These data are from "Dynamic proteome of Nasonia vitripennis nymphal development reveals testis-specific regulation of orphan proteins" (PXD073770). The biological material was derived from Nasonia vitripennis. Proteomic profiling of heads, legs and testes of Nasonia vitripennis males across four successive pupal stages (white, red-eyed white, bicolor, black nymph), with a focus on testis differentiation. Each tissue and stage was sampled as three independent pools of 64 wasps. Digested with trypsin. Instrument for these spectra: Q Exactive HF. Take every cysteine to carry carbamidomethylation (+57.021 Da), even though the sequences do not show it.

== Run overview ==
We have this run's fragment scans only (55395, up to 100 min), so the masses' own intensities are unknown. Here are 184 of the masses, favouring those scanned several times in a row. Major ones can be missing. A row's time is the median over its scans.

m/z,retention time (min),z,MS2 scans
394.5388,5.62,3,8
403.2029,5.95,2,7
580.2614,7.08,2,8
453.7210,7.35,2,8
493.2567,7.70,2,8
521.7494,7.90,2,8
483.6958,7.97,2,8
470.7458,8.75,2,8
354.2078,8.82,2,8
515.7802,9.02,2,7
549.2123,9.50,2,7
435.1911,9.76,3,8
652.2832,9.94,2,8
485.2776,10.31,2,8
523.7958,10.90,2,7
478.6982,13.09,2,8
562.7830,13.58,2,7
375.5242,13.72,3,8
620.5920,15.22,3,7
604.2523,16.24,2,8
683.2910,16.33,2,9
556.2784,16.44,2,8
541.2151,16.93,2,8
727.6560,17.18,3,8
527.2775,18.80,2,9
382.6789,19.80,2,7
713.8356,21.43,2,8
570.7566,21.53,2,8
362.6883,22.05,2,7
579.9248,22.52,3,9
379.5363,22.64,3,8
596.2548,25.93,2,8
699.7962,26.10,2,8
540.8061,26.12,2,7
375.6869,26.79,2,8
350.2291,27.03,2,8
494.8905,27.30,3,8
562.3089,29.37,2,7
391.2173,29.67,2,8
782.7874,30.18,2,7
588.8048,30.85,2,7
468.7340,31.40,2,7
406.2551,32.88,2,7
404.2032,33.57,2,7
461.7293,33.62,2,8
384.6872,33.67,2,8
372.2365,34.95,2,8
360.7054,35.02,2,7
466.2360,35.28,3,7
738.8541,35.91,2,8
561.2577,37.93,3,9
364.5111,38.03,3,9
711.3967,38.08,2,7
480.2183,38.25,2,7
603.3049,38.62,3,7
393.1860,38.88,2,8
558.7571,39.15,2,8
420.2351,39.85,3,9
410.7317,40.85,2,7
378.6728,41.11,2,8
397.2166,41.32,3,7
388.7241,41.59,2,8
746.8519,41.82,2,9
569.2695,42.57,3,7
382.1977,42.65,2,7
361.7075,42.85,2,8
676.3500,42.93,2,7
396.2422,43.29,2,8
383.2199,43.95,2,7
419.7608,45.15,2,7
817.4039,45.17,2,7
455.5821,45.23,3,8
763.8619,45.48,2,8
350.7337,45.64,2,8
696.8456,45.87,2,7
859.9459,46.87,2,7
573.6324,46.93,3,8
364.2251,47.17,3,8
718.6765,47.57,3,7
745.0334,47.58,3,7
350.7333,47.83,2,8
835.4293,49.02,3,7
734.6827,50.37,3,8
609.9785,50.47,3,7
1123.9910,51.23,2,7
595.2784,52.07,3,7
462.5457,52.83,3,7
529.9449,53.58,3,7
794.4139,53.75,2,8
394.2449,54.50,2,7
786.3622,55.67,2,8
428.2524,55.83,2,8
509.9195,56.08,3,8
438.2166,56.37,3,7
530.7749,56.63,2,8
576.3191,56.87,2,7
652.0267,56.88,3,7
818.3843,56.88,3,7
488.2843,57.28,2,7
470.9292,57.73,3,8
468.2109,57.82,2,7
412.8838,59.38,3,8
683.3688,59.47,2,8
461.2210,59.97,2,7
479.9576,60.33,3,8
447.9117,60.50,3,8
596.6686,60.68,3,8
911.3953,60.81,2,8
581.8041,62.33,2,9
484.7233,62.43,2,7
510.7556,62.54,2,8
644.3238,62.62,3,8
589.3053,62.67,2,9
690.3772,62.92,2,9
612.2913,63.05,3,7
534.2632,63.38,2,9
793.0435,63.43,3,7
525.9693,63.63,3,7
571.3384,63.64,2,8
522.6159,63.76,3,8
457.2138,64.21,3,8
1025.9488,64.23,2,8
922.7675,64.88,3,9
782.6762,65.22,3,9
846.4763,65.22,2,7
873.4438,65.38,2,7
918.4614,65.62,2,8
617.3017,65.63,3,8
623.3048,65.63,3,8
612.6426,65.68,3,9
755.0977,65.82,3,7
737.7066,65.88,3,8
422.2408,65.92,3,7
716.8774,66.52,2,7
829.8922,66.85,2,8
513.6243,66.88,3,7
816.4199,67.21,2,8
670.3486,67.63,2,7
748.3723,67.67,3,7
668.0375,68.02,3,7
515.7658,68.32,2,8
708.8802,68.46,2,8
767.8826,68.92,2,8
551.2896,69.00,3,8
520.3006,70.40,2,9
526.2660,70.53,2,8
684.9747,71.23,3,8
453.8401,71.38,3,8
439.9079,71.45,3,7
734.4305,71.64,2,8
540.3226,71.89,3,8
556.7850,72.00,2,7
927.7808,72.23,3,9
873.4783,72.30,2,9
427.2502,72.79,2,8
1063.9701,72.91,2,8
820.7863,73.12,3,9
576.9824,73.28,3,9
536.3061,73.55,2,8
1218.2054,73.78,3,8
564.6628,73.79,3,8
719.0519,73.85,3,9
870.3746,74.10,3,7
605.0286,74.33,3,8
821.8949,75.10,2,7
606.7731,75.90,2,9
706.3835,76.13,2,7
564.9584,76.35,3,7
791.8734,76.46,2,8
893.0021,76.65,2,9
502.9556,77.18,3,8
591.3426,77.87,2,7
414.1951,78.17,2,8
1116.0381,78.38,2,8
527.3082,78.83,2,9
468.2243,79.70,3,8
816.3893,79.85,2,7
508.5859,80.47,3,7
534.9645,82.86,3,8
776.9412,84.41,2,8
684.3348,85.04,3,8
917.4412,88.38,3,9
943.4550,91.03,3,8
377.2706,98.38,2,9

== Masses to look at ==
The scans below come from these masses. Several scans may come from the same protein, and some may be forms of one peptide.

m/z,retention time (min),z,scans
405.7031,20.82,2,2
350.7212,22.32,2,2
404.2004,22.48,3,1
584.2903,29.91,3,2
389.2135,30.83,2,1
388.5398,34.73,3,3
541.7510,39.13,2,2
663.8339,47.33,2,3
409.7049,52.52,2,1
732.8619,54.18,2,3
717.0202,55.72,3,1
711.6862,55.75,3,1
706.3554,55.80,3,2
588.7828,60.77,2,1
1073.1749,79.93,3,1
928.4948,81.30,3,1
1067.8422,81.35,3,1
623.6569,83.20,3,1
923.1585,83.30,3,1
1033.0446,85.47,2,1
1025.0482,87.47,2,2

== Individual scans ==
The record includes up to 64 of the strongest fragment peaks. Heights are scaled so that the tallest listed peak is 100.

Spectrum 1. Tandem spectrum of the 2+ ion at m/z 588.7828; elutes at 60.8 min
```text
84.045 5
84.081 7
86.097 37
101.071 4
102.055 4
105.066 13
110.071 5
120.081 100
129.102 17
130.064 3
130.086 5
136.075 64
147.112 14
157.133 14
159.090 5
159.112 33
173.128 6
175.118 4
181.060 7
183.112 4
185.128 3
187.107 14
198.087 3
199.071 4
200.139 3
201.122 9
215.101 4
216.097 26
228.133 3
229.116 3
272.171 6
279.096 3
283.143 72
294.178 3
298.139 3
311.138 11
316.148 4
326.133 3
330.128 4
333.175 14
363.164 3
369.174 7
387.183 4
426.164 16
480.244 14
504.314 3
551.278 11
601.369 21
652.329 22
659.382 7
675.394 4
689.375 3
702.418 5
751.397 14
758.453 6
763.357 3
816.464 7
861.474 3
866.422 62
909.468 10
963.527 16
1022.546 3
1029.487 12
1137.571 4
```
Ranking: {"FYDVTAFGEK": "99%"}
Assigned peaks:
imm E-H2O	84.045
imm K-NH3	84.081
imm E	102.055
imm F	120.081
y1-H2O+	129.102
y1-NH3+	130.086
imm Y	136.075
y1+	147.112
int VT-CO	173.128
int VT-H2O	183.112
int DV-CO	187.107
int VT	201.122
int DV	215.101
int YD	279.096
a2+	283.143
b2+	311.138
y3-NH3+	316.148
y3+	333.175
int DVTA	387.183
b3+	426.164
y4+	480.244
y5+	551.278
y6+	652.329
y7+	751.397
y8+	866.422
y9+	1029.487

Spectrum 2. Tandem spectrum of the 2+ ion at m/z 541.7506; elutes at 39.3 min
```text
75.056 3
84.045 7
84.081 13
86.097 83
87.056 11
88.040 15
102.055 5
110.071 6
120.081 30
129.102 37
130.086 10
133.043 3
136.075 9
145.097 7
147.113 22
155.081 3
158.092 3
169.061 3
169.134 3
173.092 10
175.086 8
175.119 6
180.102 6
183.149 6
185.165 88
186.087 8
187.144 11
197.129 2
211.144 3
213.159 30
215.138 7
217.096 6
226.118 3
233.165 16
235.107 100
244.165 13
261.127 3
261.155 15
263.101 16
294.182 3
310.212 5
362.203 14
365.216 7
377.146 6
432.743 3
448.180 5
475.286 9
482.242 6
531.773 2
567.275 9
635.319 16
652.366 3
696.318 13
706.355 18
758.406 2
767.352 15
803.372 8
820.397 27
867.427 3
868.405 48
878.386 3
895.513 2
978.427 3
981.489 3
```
Ranking: {"DFNACLTNK": "99%"}
Assigned peaks:
imm K-NH3	84.081
imm L/I	86.097
imm N	87.056
a1+	88.040
imm F	120.081
y1-H2O+	129.102
y1-NH3+	130.086
imm C(cam)	133.043
y1+	147.113
int NA-CO	158.092
int NA	186.087
int LT-CO	187.144
int LT-H2O	197.129
int LT	215.138
a2+	235.107
y2+	261.155
b2+	263.101
y3+	362.203
b3+	377.146
b4+	448.180
y4+	475.286
y5+	635.319
y6+	706.355
y7-NH3+	803.372
y7+	820.397
Further peaks fit a co-eluting peptide: VLTAESDAFK, charge 2, m/z 540.78; its peaks: b2+ 213.159, y2+ 294.182, y3+ 365.216, y5+ 567.275, y6+ 696.318, y7+ 767.352, y8+ 868.405, y9+ 981.489

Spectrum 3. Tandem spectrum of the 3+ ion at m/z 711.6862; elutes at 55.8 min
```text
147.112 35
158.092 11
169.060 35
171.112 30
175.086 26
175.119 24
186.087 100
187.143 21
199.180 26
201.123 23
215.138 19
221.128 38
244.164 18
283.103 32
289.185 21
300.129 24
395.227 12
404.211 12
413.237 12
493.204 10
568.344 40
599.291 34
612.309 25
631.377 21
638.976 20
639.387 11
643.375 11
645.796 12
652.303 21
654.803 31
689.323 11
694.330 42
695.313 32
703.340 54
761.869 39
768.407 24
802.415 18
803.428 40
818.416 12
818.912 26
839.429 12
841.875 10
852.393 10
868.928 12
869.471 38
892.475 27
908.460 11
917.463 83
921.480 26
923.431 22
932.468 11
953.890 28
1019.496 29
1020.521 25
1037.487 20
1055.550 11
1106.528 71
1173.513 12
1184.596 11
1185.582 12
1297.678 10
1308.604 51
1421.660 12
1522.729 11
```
Ranking: {"ANNPTLTIW[Oxidation]SSEGDKVDAAK": "90%"}
Assigned peaks:
y1+	147.112
a2+	158.092
b2-NH3+	169.060
b2+	186.087
int TL-CO	187.143
y2-NH3+	201.123
int TL	215.138
b3-NH3+	283.103
y3+	289.185
b3+	300.129
y4+	404.211
int PTLT	413.237
y6+	631.377
y12-H2O++	645.796
y12++	654.803
y14++	761.869
y8+	803.428
y15++	818.416
y16++	868.928
y17-H2O++	908.460
y17++	917.463
y9+	932.468
y10+	1019.496
y11+	1106.528
y12+	1308.604
y14+	1522.729

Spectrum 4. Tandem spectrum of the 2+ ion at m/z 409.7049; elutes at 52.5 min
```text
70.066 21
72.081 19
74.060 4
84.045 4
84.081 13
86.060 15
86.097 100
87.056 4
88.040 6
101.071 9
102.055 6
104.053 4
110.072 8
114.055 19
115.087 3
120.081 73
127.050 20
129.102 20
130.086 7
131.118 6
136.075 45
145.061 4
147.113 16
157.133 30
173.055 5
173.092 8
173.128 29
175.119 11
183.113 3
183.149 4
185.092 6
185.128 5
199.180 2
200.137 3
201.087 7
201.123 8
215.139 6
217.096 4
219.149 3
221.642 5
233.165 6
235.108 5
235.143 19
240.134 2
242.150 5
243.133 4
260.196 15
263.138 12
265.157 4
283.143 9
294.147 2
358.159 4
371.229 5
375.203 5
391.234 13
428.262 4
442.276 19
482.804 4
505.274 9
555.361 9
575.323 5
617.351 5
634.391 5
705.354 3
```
Ranking: {"[Acetyl]-AAENPFK": "99%"}
Assigned peaks:
imm P	70.066
imm E-H2O	84.045
imm K-NH3	84.081
a1+	86.060
imm N	87.056
imm E	102.055
b1+	114.055
imm F	120.081
y1-H2O+	129.102
y1-NH3+	130.086
y1+	147.113
b2+	185.092
y3+	391.234
y4+	505.274
y6+	705.354

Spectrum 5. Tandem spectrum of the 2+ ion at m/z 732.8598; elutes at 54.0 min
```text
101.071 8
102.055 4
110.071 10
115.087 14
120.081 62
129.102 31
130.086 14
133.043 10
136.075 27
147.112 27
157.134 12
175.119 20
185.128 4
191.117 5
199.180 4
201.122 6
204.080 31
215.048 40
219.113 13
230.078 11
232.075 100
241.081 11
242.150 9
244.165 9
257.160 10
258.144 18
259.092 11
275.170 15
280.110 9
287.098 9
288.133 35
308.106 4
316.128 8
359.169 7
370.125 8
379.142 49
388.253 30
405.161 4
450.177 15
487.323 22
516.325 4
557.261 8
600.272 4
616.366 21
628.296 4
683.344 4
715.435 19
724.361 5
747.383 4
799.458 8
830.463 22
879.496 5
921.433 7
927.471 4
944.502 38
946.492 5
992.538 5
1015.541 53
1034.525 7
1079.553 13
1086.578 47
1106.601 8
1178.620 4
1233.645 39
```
Ranking: {"ACFAANDVEVLQK": "99%"}
Assigned peaks:
imm Q	101.071
imm E	102.055
imm F	120.081
y1-H2O+	129.102
y1-NH3+	130.086
imm C(cam)	133.043
y1+	147.112
int FA-CO	191.117
a2+	204.080
int FA	219.113
int ND	230.078
b2+	232.075
int LQ	242.150
y2-H2O+	257.160
y2-NH3+	258.144
y2+	275.170
int CF-CO	280.110
int CF	308.106
b3+	379.142
y3+	388.253
b4+	450.177
y4+	487.323
y5+	616.366
y6+	715.435
y7+	830.463
y8-NH3+	927.471
y8+	944.502
y9+	1015.541
y10+	1086.578
y11+	1233.645

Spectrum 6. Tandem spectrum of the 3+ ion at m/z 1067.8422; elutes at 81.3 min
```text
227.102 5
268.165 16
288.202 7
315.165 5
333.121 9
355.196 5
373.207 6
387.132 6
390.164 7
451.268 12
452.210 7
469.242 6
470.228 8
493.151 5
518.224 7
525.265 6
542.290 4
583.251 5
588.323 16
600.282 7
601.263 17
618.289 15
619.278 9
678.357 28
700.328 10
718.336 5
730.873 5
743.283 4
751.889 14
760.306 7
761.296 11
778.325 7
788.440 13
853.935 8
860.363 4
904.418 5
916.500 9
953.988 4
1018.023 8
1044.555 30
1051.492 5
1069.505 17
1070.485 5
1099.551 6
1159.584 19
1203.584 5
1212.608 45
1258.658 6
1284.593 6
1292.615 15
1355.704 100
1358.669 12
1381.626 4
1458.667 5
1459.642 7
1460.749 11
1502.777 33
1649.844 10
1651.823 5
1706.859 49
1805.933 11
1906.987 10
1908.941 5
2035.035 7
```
Ranking: {"ATISNMCPEYGATVGFFPVDQQSLHYLR": "99%"}
Assigned peaks:
int PE	227.102
b3-H2O+	268.165
y2+	288.202
int ISN	315.165
int SNM	333.121
b4-H2O+	355.196
b4+	373.207
int CPE	387.132
int PEY	390.164
y3+	451.268
b5-H2O+	469.242
b5-NH3+	470.228
int SNMC	493.151
int PEYGA	518.224
y4+	588.323
b6-H2O+	600.282
b6-NH3+	601.263
b6+	618.289
y11++	678.357
y12++	751.889
b7-H2O+	760.306
b7-NH3+	761.296
b7+	778.325
y6+	788.440
y14++	853.935
y7+	916.500
y16++	953.988
y18++	1018.023
y8+	1044.555
y19++	1099.551
y9+	1159.584
y21-H2O++	1203.584
y21++	1212.608
y10+	1258.658
y22++	1292.615
y11+	1355.704
y25++	1458.667
y12+	1502.777
y13+	1649.844
y14+	1706.859
y15+	1805.933
y16+	1906.987
y18+	2035.035

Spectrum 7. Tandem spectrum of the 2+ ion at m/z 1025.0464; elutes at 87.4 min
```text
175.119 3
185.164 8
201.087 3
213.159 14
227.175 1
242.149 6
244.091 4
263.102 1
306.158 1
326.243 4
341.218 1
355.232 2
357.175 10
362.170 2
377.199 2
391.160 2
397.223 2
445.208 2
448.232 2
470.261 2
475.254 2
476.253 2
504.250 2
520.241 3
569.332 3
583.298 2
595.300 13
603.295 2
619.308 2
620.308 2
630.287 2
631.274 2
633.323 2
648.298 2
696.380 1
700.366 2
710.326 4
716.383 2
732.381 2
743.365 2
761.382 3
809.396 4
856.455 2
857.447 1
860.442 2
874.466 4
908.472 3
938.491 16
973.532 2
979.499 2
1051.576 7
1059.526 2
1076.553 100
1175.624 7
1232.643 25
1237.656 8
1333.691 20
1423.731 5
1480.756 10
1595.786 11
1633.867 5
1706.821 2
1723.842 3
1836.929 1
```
Ranking: {"VILQDFTGVPAVVDFAAMR": "99%"}
Assigned peaks:
y1+	175.119
a2+	185.164
b2+	213.159
int IL	227.175
int LQ	242.149
int QD	244.091
int DF	263.102
y2+	306.158
b3+	326.243
int ILQ	355.232
int LQD	357.175
int VDF	362.170
y3+	377.199
int QDF	391.160
y4+	448.232
int ILQD	470.261
b5+	569.332
y5+	595.300
y6+	710.326
y7+	809.396
b8-H2O+	856.455
b8+	874.466
y8+	908.472
b9+	973.532
y9+	979.499
y10-NH3+	1059.526
y10+	1076.553
y11+	1175.624
y12+	1232.643
y13+	1333.691
y14+	1480.756
y15+	1595.786
y16-NH3+	1706.821
y16+	1723.842
y17+	1836.929
Further peaks fit a co-eluting peptide: AESQPLWWIPLTYTTSR, charge 2, m/z 1025.03; its peaks: b2+ 201.087, y8+ 938.491, y9+ 1051.576, y10+ 1237.656, y11+ 1423.731, y13+ 1633.867

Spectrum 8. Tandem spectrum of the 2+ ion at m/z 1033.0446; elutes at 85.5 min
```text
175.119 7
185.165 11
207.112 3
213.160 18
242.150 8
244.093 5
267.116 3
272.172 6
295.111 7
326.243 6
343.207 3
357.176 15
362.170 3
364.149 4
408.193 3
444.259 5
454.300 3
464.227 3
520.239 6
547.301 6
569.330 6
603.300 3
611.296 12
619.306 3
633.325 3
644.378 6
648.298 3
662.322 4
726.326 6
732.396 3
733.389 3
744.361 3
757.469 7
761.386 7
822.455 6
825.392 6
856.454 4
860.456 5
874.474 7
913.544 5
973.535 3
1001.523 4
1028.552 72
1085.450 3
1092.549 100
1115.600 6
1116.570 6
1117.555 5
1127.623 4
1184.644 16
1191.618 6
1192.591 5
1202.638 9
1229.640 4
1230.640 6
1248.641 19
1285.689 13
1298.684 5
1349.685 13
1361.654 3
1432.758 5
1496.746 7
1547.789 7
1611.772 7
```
Against scan 7, this peptide measures about 16.00 Da heavier. The peaks in common include scan 7's b2+, b3+, b5+, b8+, b9+ and y1+. Moved by the same mass: scan 7's y4+ to 464.227, y5+ to 611.296, y6+ to 726.326, y7+ to 825.392, y10+ to 1092.549.
Ranking: {"VILQDFTGVPAVVDFAAM[Oxidation]R": "99%"}
Assigned peaks:
y1+	175.119
a2+	185.165
b2+	213.160
int LQ	242.150
int QD	244.093
b3+	326.243
int LQD	357.176
int VDF	362.170
int DFT	364.149
b4+	454.300
y4+	464.227
y5-CH4SO+	547.301
b5+	569.330
y5+	611.296
y6-CH4SO+	662.322
y6+	726.326
y7+	825.392
b8-H2O+	856.454
y8-CH4SO+	860.456
b8+	874.474
b9+	973.535
y10-CH4SO+	1028.552
y10+	1092.549
y11-CH4SO+	1127.623
y12-CH4SO+	1184.644
y11+	1191.618
y12-H2O+	1230.640
y12+	1248.641
y13-CH4SO+	1285.689
y13+	1349.685
y14-CH4SO+	1432.758
y14+	1496.746
y15-CH4SO+	1547.789
y15+	1611.772

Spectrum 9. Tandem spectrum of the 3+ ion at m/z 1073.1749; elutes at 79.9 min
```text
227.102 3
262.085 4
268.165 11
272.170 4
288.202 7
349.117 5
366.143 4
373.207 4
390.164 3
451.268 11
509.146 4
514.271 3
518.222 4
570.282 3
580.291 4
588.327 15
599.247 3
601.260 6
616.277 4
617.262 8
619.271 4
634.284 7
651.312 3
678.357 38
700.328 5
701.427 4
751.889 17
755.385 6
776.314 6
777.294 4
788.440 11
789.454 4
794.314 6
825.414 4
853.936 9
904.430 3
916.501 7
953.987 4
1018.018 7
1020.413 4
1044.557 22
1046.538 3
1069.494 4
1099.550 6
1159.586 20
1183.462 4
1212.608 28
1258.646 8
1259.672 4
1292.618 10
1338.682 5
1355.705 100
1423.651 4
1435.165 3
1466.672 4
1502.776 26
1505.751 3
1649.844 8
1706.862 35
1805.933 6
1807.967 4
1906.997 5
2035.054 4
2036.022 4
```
Compared with scan 6, this peptide measures about 16.00 Da heavier. Shared peaks include scan 6's y15+, y16+, y16++, y18+, y18++, y19++, y21++ and y22++. Shifted by that mass, divided by the ion's charge: that scan's b6+ to 634.284, b7+ to 794.314, y25++ to 1466.672.
Ranking: {"ATISNM[Oxidation]CPEYGATVGFFPVDQQSLHYLR": "99%"}
Assigned peaks:
int PE	227.102
int NM[Oxidation]	262.085
b3-H2O+	268.165
y2+	288.202
int SNM[Oxidation]	349.117
b4+	373.207
int PEY	390.164
y3+	451.268
int SNM[Oxidation]C	509.146
y8-NH3++	514.271
int PEYGA	518.222
y9++	580.291
y4+	588.327
b6-H2O+	616.277
b6-NH3+	617.262
int PEYGAT	619.271
b6+	634.284
y11++	678.357
y12++	751.889
b7-H2O+	776.314
b7-NH3+	777.294
y6+	788.440
b7+	794.314
y14++	853.936
y7+	916.501
y16++	953.987
y18++	1018.018
b9+	1020.413
y8+	1044.557
y19++	1099.550
y9+	1159.586
y21++	1212.608
y10+	1258.646
y22++	1292.618
y11-NH3+	1338.682
y11+	1355.705
y25++	1466.672
y12+	1502.776
y13+	1649.844
y14+	1706.862
y15+	1805.933
y16+	1906.997
y18+	2035.054

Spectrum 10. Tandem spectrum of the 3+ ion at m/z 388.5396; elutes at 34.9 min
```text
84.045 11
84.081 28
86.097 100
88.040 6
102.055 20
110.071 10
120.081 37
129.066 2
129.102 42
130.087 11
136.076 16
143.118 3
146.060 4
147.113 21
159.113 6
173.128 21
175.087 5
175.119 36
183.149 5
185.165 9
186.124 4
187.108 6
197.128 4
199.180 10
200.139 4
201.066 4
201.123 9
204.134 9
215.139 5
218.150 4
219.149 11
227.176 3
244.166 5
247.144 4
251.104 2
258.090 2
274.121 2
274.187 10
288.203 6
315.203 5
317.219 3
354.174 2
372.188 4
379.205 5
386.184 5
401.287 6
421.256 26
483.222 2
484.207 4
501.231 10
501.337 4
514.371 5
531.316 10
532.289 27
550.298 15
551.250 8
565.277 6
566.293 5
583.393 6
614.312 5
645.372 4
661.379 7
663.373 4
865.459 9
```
Ranking: {"KNEELEFVR": "99%"}
Assigned peaks:
imm E-H2O	84.045
imm K-NH3	84.081
imm L/I	86.097
imm E	102.055
imm F	120.081
y1+	175.119
int FV-CO	219.149
int FV	247.144
y2+	274.187
b3-H2O+	354.174
b3+	372.188
y3+	421.256
b4-H2O+	483.222
b4-NH3+	484.207
b4+	501.231
y4-H2O+	532.289
y4+	550.298
b5+	614.312
y5-H2O+	645.372

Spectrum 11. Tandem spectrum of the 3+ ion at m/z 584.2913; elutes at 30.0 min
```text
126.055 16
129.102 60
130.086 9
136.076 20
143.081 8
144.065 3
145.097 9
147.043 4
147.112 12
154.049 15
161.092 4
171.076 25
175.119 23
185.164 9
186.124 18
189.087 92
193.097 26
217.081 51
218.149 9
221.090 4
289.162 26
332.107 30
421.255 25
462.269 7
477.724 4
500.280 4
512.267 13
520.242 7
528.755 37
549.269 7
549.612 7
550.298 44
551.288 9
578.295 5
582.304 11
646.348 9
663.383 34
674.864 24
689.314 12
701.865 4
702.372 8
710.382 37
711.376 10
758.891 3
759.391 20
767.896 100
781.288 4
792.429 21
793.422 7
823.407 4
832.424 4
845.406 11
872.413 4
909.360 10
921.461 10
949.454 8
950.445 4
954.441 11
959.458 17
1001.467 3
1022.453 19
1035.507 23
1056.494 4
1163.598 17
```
Relative to scan 10, the neutral mass is about 587.26 Da heavier. Recurring here: scan 10's y1+, y3+ and y4+.
Ranking: {"SEDAGKKNEELEFVR": "99%"}
Assigned peaks:
y1+	175.119
int GK	186.124
a2+	189.087
b2+	217.081
b3+	332.107
y3+	421.255
int KKNE	500.280
y13+++	512.267
y4+	550.298
parent-H2O+++	578.295
y9++	582.304
y10++	646.348
y5+	663.383
y11++	674.864
y12-NH3++	701.865
y12++	710.382
y13-H2O++	758.891
y13-NH3++	759.391
y13++	767.896
y6+	792.429
y14-H2O++	823.407
y14++	832.424
y7+	921.461
y8+	1035.507
y9+	1163.598

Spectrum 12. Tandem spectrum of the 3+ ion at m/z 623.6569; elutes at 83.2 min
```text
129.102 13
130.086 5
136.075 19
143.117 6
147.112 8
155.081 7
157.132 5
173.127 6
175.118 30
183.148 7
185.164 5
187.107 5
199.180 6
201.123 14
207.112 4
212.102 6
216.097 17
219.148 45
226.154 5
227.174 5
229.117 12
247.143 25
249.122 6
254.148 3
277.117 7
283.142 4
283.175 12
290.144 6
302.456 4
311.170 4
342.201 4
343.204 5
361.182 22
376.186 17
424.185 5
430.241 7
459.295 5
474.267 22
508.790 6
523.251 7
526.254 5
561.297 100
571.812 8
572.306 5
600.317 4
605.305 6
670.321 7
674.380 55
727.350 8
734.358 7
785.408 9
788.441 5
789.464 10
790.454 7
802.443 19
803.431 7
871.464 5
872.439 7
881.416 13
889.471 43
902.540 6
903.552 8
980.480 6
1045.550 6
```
Ranking: {"FVEFFGPGVSQLSIADR": "99%"}
Assigned peaks:
int GP	155.081
int LS-CO	173.127
y1+	175.118
int VS	187.107
int LS	201.123
int GPG	212.102
int SQ	216.097
a2+	219.148
int VE	229.117
b2+	247.143
int EF-CO	249.122
int PGV	254.148
int EF	277.117
y2+	290.144
int GPGV	311.170
y3+	361.182
b3+	376.186
int EFF	424.185
y4+	474.267
b4+	523.251
y5+	561.297
y11++	571.812
y12++	600.317
b5+	670.321
y6+	674.380
b6+	727.350
y7-NH3+	785.408
y7+	802.443
y8-H2O+	871.464
y8-NH3+	872.439
b8+	881.416
y8+	889.471
b9+	980.480
y10+	1045.550

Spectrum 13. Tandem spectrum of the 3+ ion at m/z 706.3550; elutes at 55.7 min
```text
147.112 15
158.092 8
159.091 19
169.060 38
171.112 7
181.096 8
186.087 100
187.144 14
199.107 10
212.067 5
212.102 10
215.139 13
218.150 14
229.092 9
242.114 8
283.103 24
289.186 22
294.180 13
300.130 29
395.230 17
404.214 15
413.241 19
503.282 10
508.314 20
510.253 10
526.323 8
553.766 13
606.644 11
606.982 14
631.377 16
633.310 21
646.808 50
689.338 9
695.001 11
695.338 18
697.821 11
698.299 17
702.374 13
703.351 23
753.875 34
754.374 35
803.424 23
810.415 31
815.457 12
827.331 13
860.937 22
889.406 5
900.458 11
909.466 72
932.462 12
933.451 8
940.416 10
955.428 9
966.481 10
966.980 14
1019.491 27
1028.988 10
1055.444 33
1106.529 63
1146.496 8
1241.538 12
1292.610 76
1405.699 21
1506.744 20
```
Compared with scan 3, this peptide measures about 15.99 Da lighter. Recurring here: scan 3's y1+, y3+, y4+, y6+, y8+, y9+, y10+ and y11+. Shifted by that mass, divided by the ion's charge: scan 3's y12+ to 1292.610, y12++ to 646.808, y14+ to 1506.744, y14++ to 753.875, y15++ to 810.415.
Ranking: {"ANNPTLTIWSSEGDKVDAAK": "99%"}
Assigned peaks:
y1+	147.112
a2+	158.092
imm W	159.091
b2-NH3+	169.060
int PT-CO	171.112
int PT-H2O	181.096
b2+	186.087
int TL-CO	187.144
int PT	199.107
int NP	212.102
int TL	215.139
y2+	218.150
int NN	229.092
b3-NH3+	283.103
y3+	289.186
b3+	300.130
y4+	404.214
int PTLT	413.241
y5+	503.282
y10++	510.253
int PTLTI	526.323
y11++	553.766
y17+++	606.644
y17+++ isotope	606.982
y6+	631.377
y12++	646.808
b7-NH3+	695.338
y13++	703.351
y14++	753.875
y14++ isotope	754.374
y8+	803.424
y15++	810.415
y16++	860.937
y17-H2O++	900.458
y17++	909.466
y9+	932.462
y18++	966.481
y18++ isotope	966.980
y10+	1019.491
y11+	1106.529
y12+	1292.610
y13+	1405.699
y14+	1506.744

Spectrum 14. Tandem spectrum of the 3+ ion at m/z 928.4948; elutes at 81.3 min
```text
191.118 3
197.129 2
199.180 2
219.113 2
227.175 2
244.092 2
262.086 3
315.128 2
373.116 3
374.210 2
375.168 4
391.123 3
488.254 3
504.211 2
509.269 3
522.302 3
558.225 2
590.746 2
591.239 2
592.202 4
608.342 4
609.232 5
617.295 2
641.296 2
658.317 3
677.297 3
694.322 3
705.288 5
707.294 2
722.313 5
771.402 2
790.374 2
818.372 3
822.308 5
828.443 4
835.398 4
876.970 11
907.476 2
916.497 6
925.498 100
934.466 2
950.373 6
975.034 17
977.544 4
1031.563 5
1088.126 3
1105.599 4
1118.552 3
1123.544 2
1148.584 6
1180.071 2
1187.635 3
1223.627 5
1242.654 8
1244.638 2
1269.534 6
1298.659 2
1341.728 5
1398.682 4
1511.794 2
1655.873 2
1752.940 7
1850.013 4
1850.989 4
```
Ranking: {"AFENM[Oxidation]LIVPPGSGIVHQVNLEYLAR": "99%"}
Assigned peaks:
a2+	191.118
int VP	197.129
int LI-CO	199.180
b2+	219.113
int LI	227.175
int EN	244.092
int NM[Oxidation]	262.086
y6-NH3++	374.210
int NM[Oxidation]L	375.168
int NM[Oxidation]LI	488.254
int ENM[Oxidation]L	504.211
int PPGSGI	509.269
y4+	522.302
b5-NH3+	592.202
b5+	609.232
b6-CH4SO+	658.317
a6+	694.322
b6-NH3+	705.288
b6+	722.313
b7-CH4SO+	771.402
b7-NH3+	818.372
y15++	828.443
b7+	835.398
y16++	876.970
y17-H2O++	916.497
y17++	925.498
b8+	934.466
y18++	975.034
y8+	977.544
y19++	1031.563
y20++	1088.126
y9+	1105.599
y10+	1242.654
y11+	1341.728
y15+	1655.873
y16+	1752.940
y17+	1850.013

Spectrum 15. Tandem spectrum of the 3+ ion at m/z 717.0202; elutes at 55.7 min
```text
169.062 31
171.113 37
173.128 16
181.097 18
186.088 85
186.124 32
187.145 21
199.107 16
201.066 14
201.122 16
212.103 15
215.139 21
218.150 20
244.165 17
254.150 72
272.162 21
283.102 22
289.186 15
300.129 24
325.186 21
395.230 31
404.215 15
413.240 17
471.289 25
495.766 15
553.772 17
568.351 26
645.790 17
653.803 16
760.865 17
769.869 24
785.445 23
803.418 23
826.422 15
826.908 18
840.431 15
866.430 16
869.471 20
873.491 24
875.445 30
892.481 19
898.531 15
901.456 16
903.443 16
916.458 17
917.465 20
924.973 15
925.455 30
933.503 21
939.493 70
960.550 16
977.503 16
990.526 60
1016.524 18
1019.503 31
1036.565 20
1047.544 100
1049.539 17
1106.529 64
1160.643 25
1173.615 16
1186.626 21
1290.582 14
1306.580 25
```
Against scan 13, this peptide measures about 32.00 Da heavier. Shared peaks include that scan's b3+, y2+, y3+, y4+, y8+, y10+, y11+ and y11++. Shifted by that mass, divided by the ion's charge: scan 13's y14++ to 769.869, y15++ to 826.422, y17++ to 925.455.
Ranking: {"ANNPTLTIW[Dioxidation]SSEGDKVDAAK": "85%", "other": "15%"}
Assigned peaks:
b2-NH3+	169.062
b2+	186.088
y2-NH3+	201.122
y2+	218.150
y3-NH3+	272.162
b3-NH3+	283.102
y3+	289.186
b3+	300.129
y4+	404.215
int PTLT	413.240
y11++	553.772
y12-H2O++	653.803
y14-H2O++	760.865
y14++	769.869
y8+	803.418
y15++	826.422
y17-H2O++	916.458
y17++	925.455
y10+	1019.503
y11+	1106.529
y12-H2O+	1306.580

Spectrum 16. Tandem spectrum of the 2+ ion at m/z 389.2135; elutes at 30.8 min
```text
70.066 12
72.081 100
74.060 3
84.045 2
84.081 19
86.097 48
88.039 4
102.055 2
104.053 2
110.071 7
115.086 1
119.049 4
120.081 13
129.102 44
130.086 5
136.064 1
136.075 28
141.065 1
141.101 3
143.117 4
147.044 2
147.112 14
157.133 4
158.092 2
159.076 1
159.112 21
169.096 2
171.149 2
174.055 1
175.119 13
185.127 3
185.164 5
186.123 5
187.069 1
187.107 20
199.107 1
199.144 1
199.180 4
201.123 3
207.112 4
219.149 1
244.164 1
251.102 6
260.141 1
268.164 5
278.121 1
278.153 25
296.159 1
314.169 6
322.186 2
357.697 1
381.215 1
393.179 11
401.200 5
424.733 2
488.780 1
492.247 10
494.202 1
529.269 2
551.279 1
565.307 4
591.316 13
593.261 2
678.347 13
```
Ranking: {"VSVVDMK": "99%"}
Assigned peaks:
imm V	72.081
imm K-NH3	84.081
imm D	88.039
imm M	104.053
y1-H2O+	129.102
y1-NH3+	130.086
y1+	147.112
a2+	159.112
b2-H2O+	169.096
int VV-CO	171.149
b2+	187.107
int VV	199.144
y2-H2O+	260.141
b3-H2O+	268.164
y2+	278.153
y5++	296.159
int VVD	314.169
y3+	393.179
int SVVD	401.200
y4+	492.247
y5+	591.316
y6+	678.347

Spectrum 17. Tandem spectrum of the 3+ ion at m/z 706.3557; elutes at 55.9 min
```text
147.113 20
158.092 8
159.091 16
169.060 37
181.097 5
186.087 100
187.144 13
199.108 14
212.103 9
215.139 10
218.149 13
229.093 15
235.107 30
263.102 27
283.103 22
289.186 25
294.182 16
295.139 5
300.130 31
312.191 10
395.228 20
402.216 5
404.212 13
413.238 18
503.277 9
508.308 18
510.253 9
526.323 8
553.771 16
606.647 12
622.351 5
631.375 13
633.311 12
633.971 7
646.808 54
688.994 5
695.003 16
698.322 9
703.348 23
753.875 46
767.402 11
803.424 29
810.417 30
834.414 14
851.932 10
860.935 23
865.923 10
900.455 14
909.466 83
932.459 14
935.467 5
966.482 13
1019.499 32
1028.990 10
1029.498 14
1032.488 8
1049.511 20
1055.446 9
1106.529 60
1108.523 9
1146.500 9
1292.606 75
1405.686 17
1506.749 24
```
Same precursor as scan 13 and at about the same time. Shared peaks include that scan's y13++, y14+, y14++, y15++, y16++, y17++, y17+++ and y18++.
Ranking: {"ANNPTLTIWSSEGDKVDAAK": "99%"}
Assigned peaks:
y1+	147.113
a2+	158.092
imm W	159.091
b2-NH3+	169.060
int PT-H2O	181.097
b2+	186.087
int TL-CO	187.144
int PT	199.108
int NP	212.103
int TL	215.139
y2+	218.149
int NN	229.093
b3-NH3+	283.103
y3+	289.186
int PTL-H2O	294.182
b3+	300.130
int PTL	312.191
y8++	402.216
y4+	404.212
int PTLT	413.238
y5+	503.277
y10++	510.253
int PTLTI	526.323
y11++	553.771
y17+++	606.647
y6+	631.375
y12++	646.808
y13++	703.348
y14++	753.875
y8+	803.424
y15++	810.417
y16-H2O++	851.932
y16++	860.935
y17-H2O++	900.455
y17++	909.466
y9+	932.459
y18++	966.482
y10+	1019.499
y11+	1106.529
y12+	1292.606
y13+	1405.686
y14+	1506.749

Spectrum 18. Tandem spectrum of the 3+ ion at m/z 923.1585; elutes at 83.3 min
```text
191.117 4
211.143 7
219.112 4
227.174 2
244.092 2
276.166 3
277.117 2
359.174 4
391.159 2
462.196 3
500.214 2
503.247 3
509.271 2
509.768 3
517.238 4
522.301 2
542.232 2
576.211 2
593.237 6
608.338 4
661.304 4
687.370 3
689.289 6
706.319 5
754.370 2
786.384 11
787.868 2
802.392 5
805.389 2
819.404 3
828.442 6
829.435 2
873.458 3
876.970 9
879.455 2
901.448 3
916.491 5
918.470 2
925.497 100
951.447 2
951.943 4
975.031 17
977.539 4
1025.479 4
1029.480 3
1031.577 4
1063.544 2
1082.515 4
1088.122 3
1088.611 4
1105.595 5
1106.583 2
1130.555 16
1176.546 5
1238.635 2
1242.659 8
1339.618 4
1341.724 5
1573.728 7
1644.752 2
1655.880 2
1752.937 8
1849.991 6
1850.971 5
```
Against scan 14, the neutral mass is about 16.01 Da lighter. The peaks in common include scan 14's y15++, y16+, y16++, y17+, y17++, y18++, y19++ and y20++. Moved by the same mass: that scan's b5+ to 593.237, b6+ to 706.319, b7+ to 819.404, b8+ to 918.470.
Ranking: {"AFENMLIVPPGSGIVHQVNLEYLAR": "99%"}
Assigned peaks:
a2+	191.117
b2+	219.112
int LI	227.174
int EN	244.092
int FE	277.117
int NML	359.174
int FEN	391.159
b4+	462.196
int PPGSGI	509.271
y4+	522.301
b5-NH3+	576.211
b5+	593.237
b6-NH3+	689.289
b6+	706.319
b7+	819.404
y15++	828.442
y16++	876.970
b8-NH3+	901.448
y17-H2O++	916.491
b8+	918.470
y17++	925.497
y18++	975.031
y8+	977.539
y19++	1031.577
y20++	1088.122
y9+	1105.595
y10+	1242.659
y11+	1341.724
y15+	1655.880
y16+	1752.937
y17+	1849.991

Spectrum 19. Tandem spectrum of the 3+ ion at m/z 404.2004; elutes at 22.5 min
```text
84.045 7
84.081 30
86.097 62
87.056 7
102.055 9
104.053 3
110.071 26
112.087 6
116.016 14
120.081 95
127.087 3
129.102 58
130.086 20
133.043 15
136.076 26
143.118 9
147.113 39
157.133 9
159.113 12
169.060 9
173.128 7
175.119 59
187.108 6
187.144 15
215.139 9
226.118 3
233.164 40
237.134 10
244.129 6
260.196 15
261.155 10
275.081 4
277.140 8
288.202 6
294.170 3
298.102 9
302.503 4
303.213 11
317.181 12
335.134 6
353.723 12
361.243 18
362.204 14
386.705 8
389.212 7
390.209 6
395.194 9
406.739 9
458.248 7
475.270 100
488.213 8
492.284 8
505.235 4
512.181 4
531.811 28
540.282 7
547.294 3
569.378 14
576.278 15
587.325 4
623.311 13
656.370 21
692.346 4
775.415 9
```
Against scan 2, this peptide measures about 128.09 Da heavier. Recurring here: that scan's y1+, y2+ and y3+. Shifted by that mass: that scan's b3+ to 505.235 (b4+ here), b4+ to 576.278 (b5+ here).
Ranking: {"KDFNACLTNK": "99%"}
Assigned peaks:
imm K-NH3	84.081
imm L/I	86.097
imm N	87.056
imm F	120.081
y1-H2O+	129.102
y1-NH3+	130.086
imm C(cam)	133.043
y1+	147.113
b2-H2O+	226.118
b2+	244.129
y2+	261.155
y3+	362.204
b4-NH3+	488.213
b4+	505.235
b5+	576.278

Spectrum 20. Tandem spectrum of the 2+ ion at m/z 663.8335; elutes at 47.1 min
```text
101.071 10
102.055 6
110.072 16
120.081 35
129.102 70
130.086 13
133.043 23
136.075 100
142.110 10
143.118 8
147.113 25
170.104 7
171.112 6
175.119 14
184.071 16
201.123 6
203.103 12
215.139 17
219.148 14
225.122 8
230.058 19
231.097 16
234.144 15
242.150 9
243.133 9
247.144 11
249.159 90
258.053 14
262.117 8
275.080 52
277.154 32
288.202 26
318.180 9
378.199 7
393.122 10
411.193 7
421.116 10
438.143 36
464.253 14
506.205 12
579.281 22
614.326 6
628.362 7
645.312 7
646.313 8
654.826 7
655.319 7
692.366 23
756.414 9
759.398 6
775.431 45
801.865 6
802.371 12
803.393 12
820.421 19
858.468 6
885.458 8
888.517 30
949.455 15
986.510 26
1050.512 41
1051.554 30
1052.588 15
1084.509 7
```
Ranking: {"YLTEQIDAM[Oxidation]VK": "99%"}
Assigned peaks:
imm Q	101.071
imm E	102.055
y1-H2O+	129.102
y1-NH3+	130.086
imm Y	136.075
y1+	147.113
a2+	249.159
b2+	277.154
b3+	378.199
y4+	464.253
y5+	579.281
y6-CH4SO+	628.362
parent-H2O++	654.826
parent-NH3++	655.319
y6+	692.366
y7-NH3+	803.393
y7+	820.421
y9-CH4SO+	986.510
y9+	1050.512

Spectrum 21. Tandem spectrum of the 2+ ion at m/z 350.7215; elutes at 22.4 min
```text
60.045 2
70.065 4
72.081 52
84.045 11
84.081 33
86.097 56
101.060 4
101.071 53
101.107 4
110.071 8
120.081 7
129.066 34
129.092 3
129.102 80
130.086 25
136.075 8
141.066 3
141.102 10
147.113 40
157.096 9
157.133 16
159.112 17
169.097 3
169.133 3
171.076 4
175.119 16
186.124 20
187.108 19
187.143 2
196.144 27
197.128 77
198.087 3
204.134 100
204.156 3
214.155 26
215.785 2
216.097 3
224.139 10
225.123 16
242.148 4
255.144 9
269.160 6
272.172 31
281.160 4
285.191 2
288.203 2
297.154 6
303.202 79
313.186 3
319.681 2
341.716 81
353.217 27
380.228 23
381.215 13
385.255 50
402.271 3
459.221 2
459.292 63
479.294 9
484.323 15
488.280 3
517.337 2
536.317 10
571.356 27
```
Ranking: {"QLGVVGK": "99%"}
Assigned peaks:
imm V	72.081
imm Q-NH3	84.045
imm K-NH3	84.081
imm L/I	86.097
a1+	101.071
imm K	101.107
y1-H2O+	129.102
y1-NH3+	130.086
y1+	147.113
int GV	157.096
y2-H2O+	186.124
y2-NH3+	187.108
y2+	204.134
a2+	214.155
b2-H2O+	224.139
b2-NH3+	225.123
b2+	242.148
b3-H2O+	281.160
y3-H2O+	285.191
y3+	303.202
int GVVG	313.186
parent-H2O++	341.716
b4-H2O+	380.228
b4-NH3+	381.215
y4+	402.271
y5+	459.292
b5-H2O+	479.294
b6-H2O+	536.317
Further peaks fit a co-eluting peptide: GASVIPR, charge 2, m/z 350.21; its peaks: b2+ 129.066, y1+ 175.119, b3+ 216.097, y2+ 272.172, y3+ 385.255, y4+ 484.323, y5+ 571.356

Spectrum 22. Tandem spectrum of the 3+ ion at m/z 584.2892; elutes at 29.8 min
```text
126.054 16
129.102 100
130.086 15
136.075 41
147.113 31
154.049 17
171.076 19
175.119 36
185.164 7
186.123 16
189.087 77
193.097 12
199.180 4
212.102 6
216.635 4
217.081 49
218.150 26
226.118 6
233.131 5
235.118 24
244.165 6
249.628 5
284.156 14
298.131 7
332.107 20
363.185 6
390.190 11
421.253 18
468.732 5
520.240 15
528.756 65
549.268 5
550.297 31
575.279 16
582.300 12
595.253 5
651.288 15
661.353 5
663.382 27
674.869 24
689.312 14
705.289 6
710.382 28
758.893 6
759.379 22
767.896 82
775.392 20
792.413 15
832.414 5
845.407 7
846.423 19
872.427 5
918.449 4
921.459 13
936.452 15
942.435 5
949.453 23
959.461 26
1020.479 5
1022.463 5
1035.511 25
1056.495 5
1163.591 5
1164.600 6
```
The same precursor as scan 11 and at about the same time. Recurring here: scan 11's y7+, y8+, y9+, y9++, y11++, y12++, y13++ and y14++.
Ranking: {"SEDAGKKNEELEFVR": "99%"}
Assigned peaks:
y1+	175.119
int GK	186.123
a2+	189.087
b2+	217.081
b3+	332.107
y3+	421.253
y4+	550.297
y9++	582.300
y5+	663.382
y11++	674.869
y12++	710.382
y13-H2O++	758.893
y13-NH3++	759.379
y13++	767.896
y6-NH3+	775.392
y6+	792.413
y14++	832.414
y7+	921.459
b9+	959.461
y8+	1035.511
y9+	1163.591
y9+ isotope	1164.600

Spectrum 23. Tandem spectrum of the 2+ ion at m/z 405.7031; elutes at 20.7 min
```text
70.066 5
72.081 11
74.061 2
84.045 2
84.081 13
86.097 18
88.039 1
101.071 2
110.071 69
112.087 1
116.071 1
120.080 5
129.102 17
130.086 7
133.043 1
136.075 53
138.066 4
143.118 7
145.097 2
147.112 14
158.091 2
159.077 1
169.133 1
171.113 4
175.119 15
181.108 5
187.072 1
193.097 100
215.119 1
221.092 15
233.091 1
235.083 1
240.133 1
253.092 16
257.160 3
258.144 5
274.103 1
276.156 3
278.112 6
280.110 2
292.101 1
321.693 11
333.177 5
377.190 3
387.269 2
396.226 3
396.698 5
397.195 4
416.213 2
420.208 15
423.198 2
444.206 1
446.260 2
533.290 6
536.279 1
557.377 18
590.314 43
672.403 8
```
Ranking: {"GYGLSGEK": "99%"}
Assigned peaks:
imm E-H2O	84.045
imm K-NH3	84.081
imm L/I	86.097
y1-H2O+	129.102
y1-NH3+	130.086
imm Y	136.075
int GL-CO	143.118
y1+	147.112
int GE-CO	159.077
int GL	171.113
int GE	187.072
a2+	193.097
b2+	221.092
y2-H2O+	258.144
int SGE	274.103
y2+	276.156
b3+	278.112
y3+	333.177
y7++	377.190
parent-H2O++	396.698
parent-NH3++	397.195
y4+	420.208
y5+	533.290
y6+	590.314
Further peaks fit a co-eluting peptide: HDGLIVR, charge 2, m/z 405.23; its peaks: y1+ 175.119, b2+ 253.092, y3+ 387.269, b4+ 423.198, b5+ 536.279, y5+ 557.377, y6+ 672.403

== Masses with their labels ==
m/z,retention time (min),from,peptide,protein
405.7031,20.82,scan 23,GYGLSGEK,Cytoplasmic aconitate hydratase (A0A7M7TAC9)
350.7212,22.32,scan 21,QLGVVGK,Cytoplasmic aconitate hydratase (A0A7M7TAC9)
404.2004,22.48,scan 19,KDFNACLTNK,Cytoplasmic aconitate hydratase (A0A7M7TAC9)
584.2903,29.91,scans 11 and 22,SEDAGKKNEELEFVR,Cytoplasmic aconitate hydratase (A0A7M7TAC9)
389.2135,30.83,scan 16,VSVVDMK,Cytoplasmic aconitate hydratase (A0A7M7TAC9)
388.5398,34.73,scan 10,KNEELEFVR,Cytoplasmic aconitate hydratase (A0A7M7TAC9)
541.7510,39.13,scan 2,DFNACLTNK,Cytoplasmic aconitate hydratase (A0A7M7TAC9)
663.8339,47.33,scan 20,YLTEQIDAM[Oxidation]VK,Menorin-like domain-containing protein (A0A7M7ILL9)
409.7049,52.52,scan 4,[Acetyl]-AAENPFK,Cytoplasmic aconitate hydratase (A0A7M7TAC9)
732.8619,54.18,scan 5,ACFAANDVEVLQK,Menorin-like domain-containing protein (A0A7M7ILL9)
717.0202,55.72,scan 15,ANNPTLTIW[Dioxidation]SSEGDKVDAAK,Menorin-like domain-containing protein (A0A7M7ILL9)
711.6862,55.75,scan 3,ANNPTLTIW[Oxidation]SSEGDKVDAAK,Menorin-like domain-containing protein (A0A7M7ILL9)
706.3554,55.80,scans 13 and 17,ANNPTLTIWSSEGDKVDAAK,Menorin-like domain-containing protein (A0A7M7ILL9)
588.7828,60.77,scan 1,FYDVTAFGEK,Cytoplasmic aconitate hydratase (A0A7M7TAC9)
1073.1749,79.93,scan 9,ATISNM[Oxidation]CPEYGATVGFFPVDQQSLHYLR,Cytoplasmic aconitate hydratase (A0A7M7TAC9)
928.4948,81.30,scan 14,AFENM[Oxidation]LIVPPGSGIVHQVNLEYLAR,Cytoplasmic aconitate hydratase (A0A7M7TAC9)
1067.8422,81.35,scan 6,ATISNMCPEYGATVGFFPVDQQSLHYLR,Cytoplasmic aconitate hydratase (A0A7M7TAC9)
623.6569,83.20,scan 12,FVEFFGPGVSQLSIADR,Cytoplasmic aconitate hydratase (A0A7M7TAC9)
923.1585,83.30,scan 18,AFENMLIVPPGSGIVHQVNLEYLAR,Cytoplasmic aconitate hydratase (A0A7M7TAC9)
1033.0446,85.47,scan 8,VILQDFTGVPAVVDFAAM[Oxidation]R,Cytoplasmic aconitate hydratase (A0A7M7TAC9)
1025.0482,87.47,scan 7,VILQDFTGVPAVVDFAAMR,Cytoplasmic aconitate hydratase (A0A7M7TAC9)

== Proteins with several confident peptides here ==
- Scans 1, 2, 4, 6, 7, 8, 9, 10, 11, 12, 14, 16, 18, 19, 21, 22 and 23: 13 peptides of Cytoplasmic aconitate hydratase (A0A7M7TAC9). These scans cover residues 2-8, 23-32, 86-104, 138-152, 166-190, 273-324, 383-399 and 404-411 of its 891 residues.
- Scans 3, 5, 13, 15, 17 and 20: 3 peptides of Menorin-like domain-containing protein (100115541, A0A7M7ILL9). These scans cover residues 195-205, 222-234 and 241-260 of its 315 residues.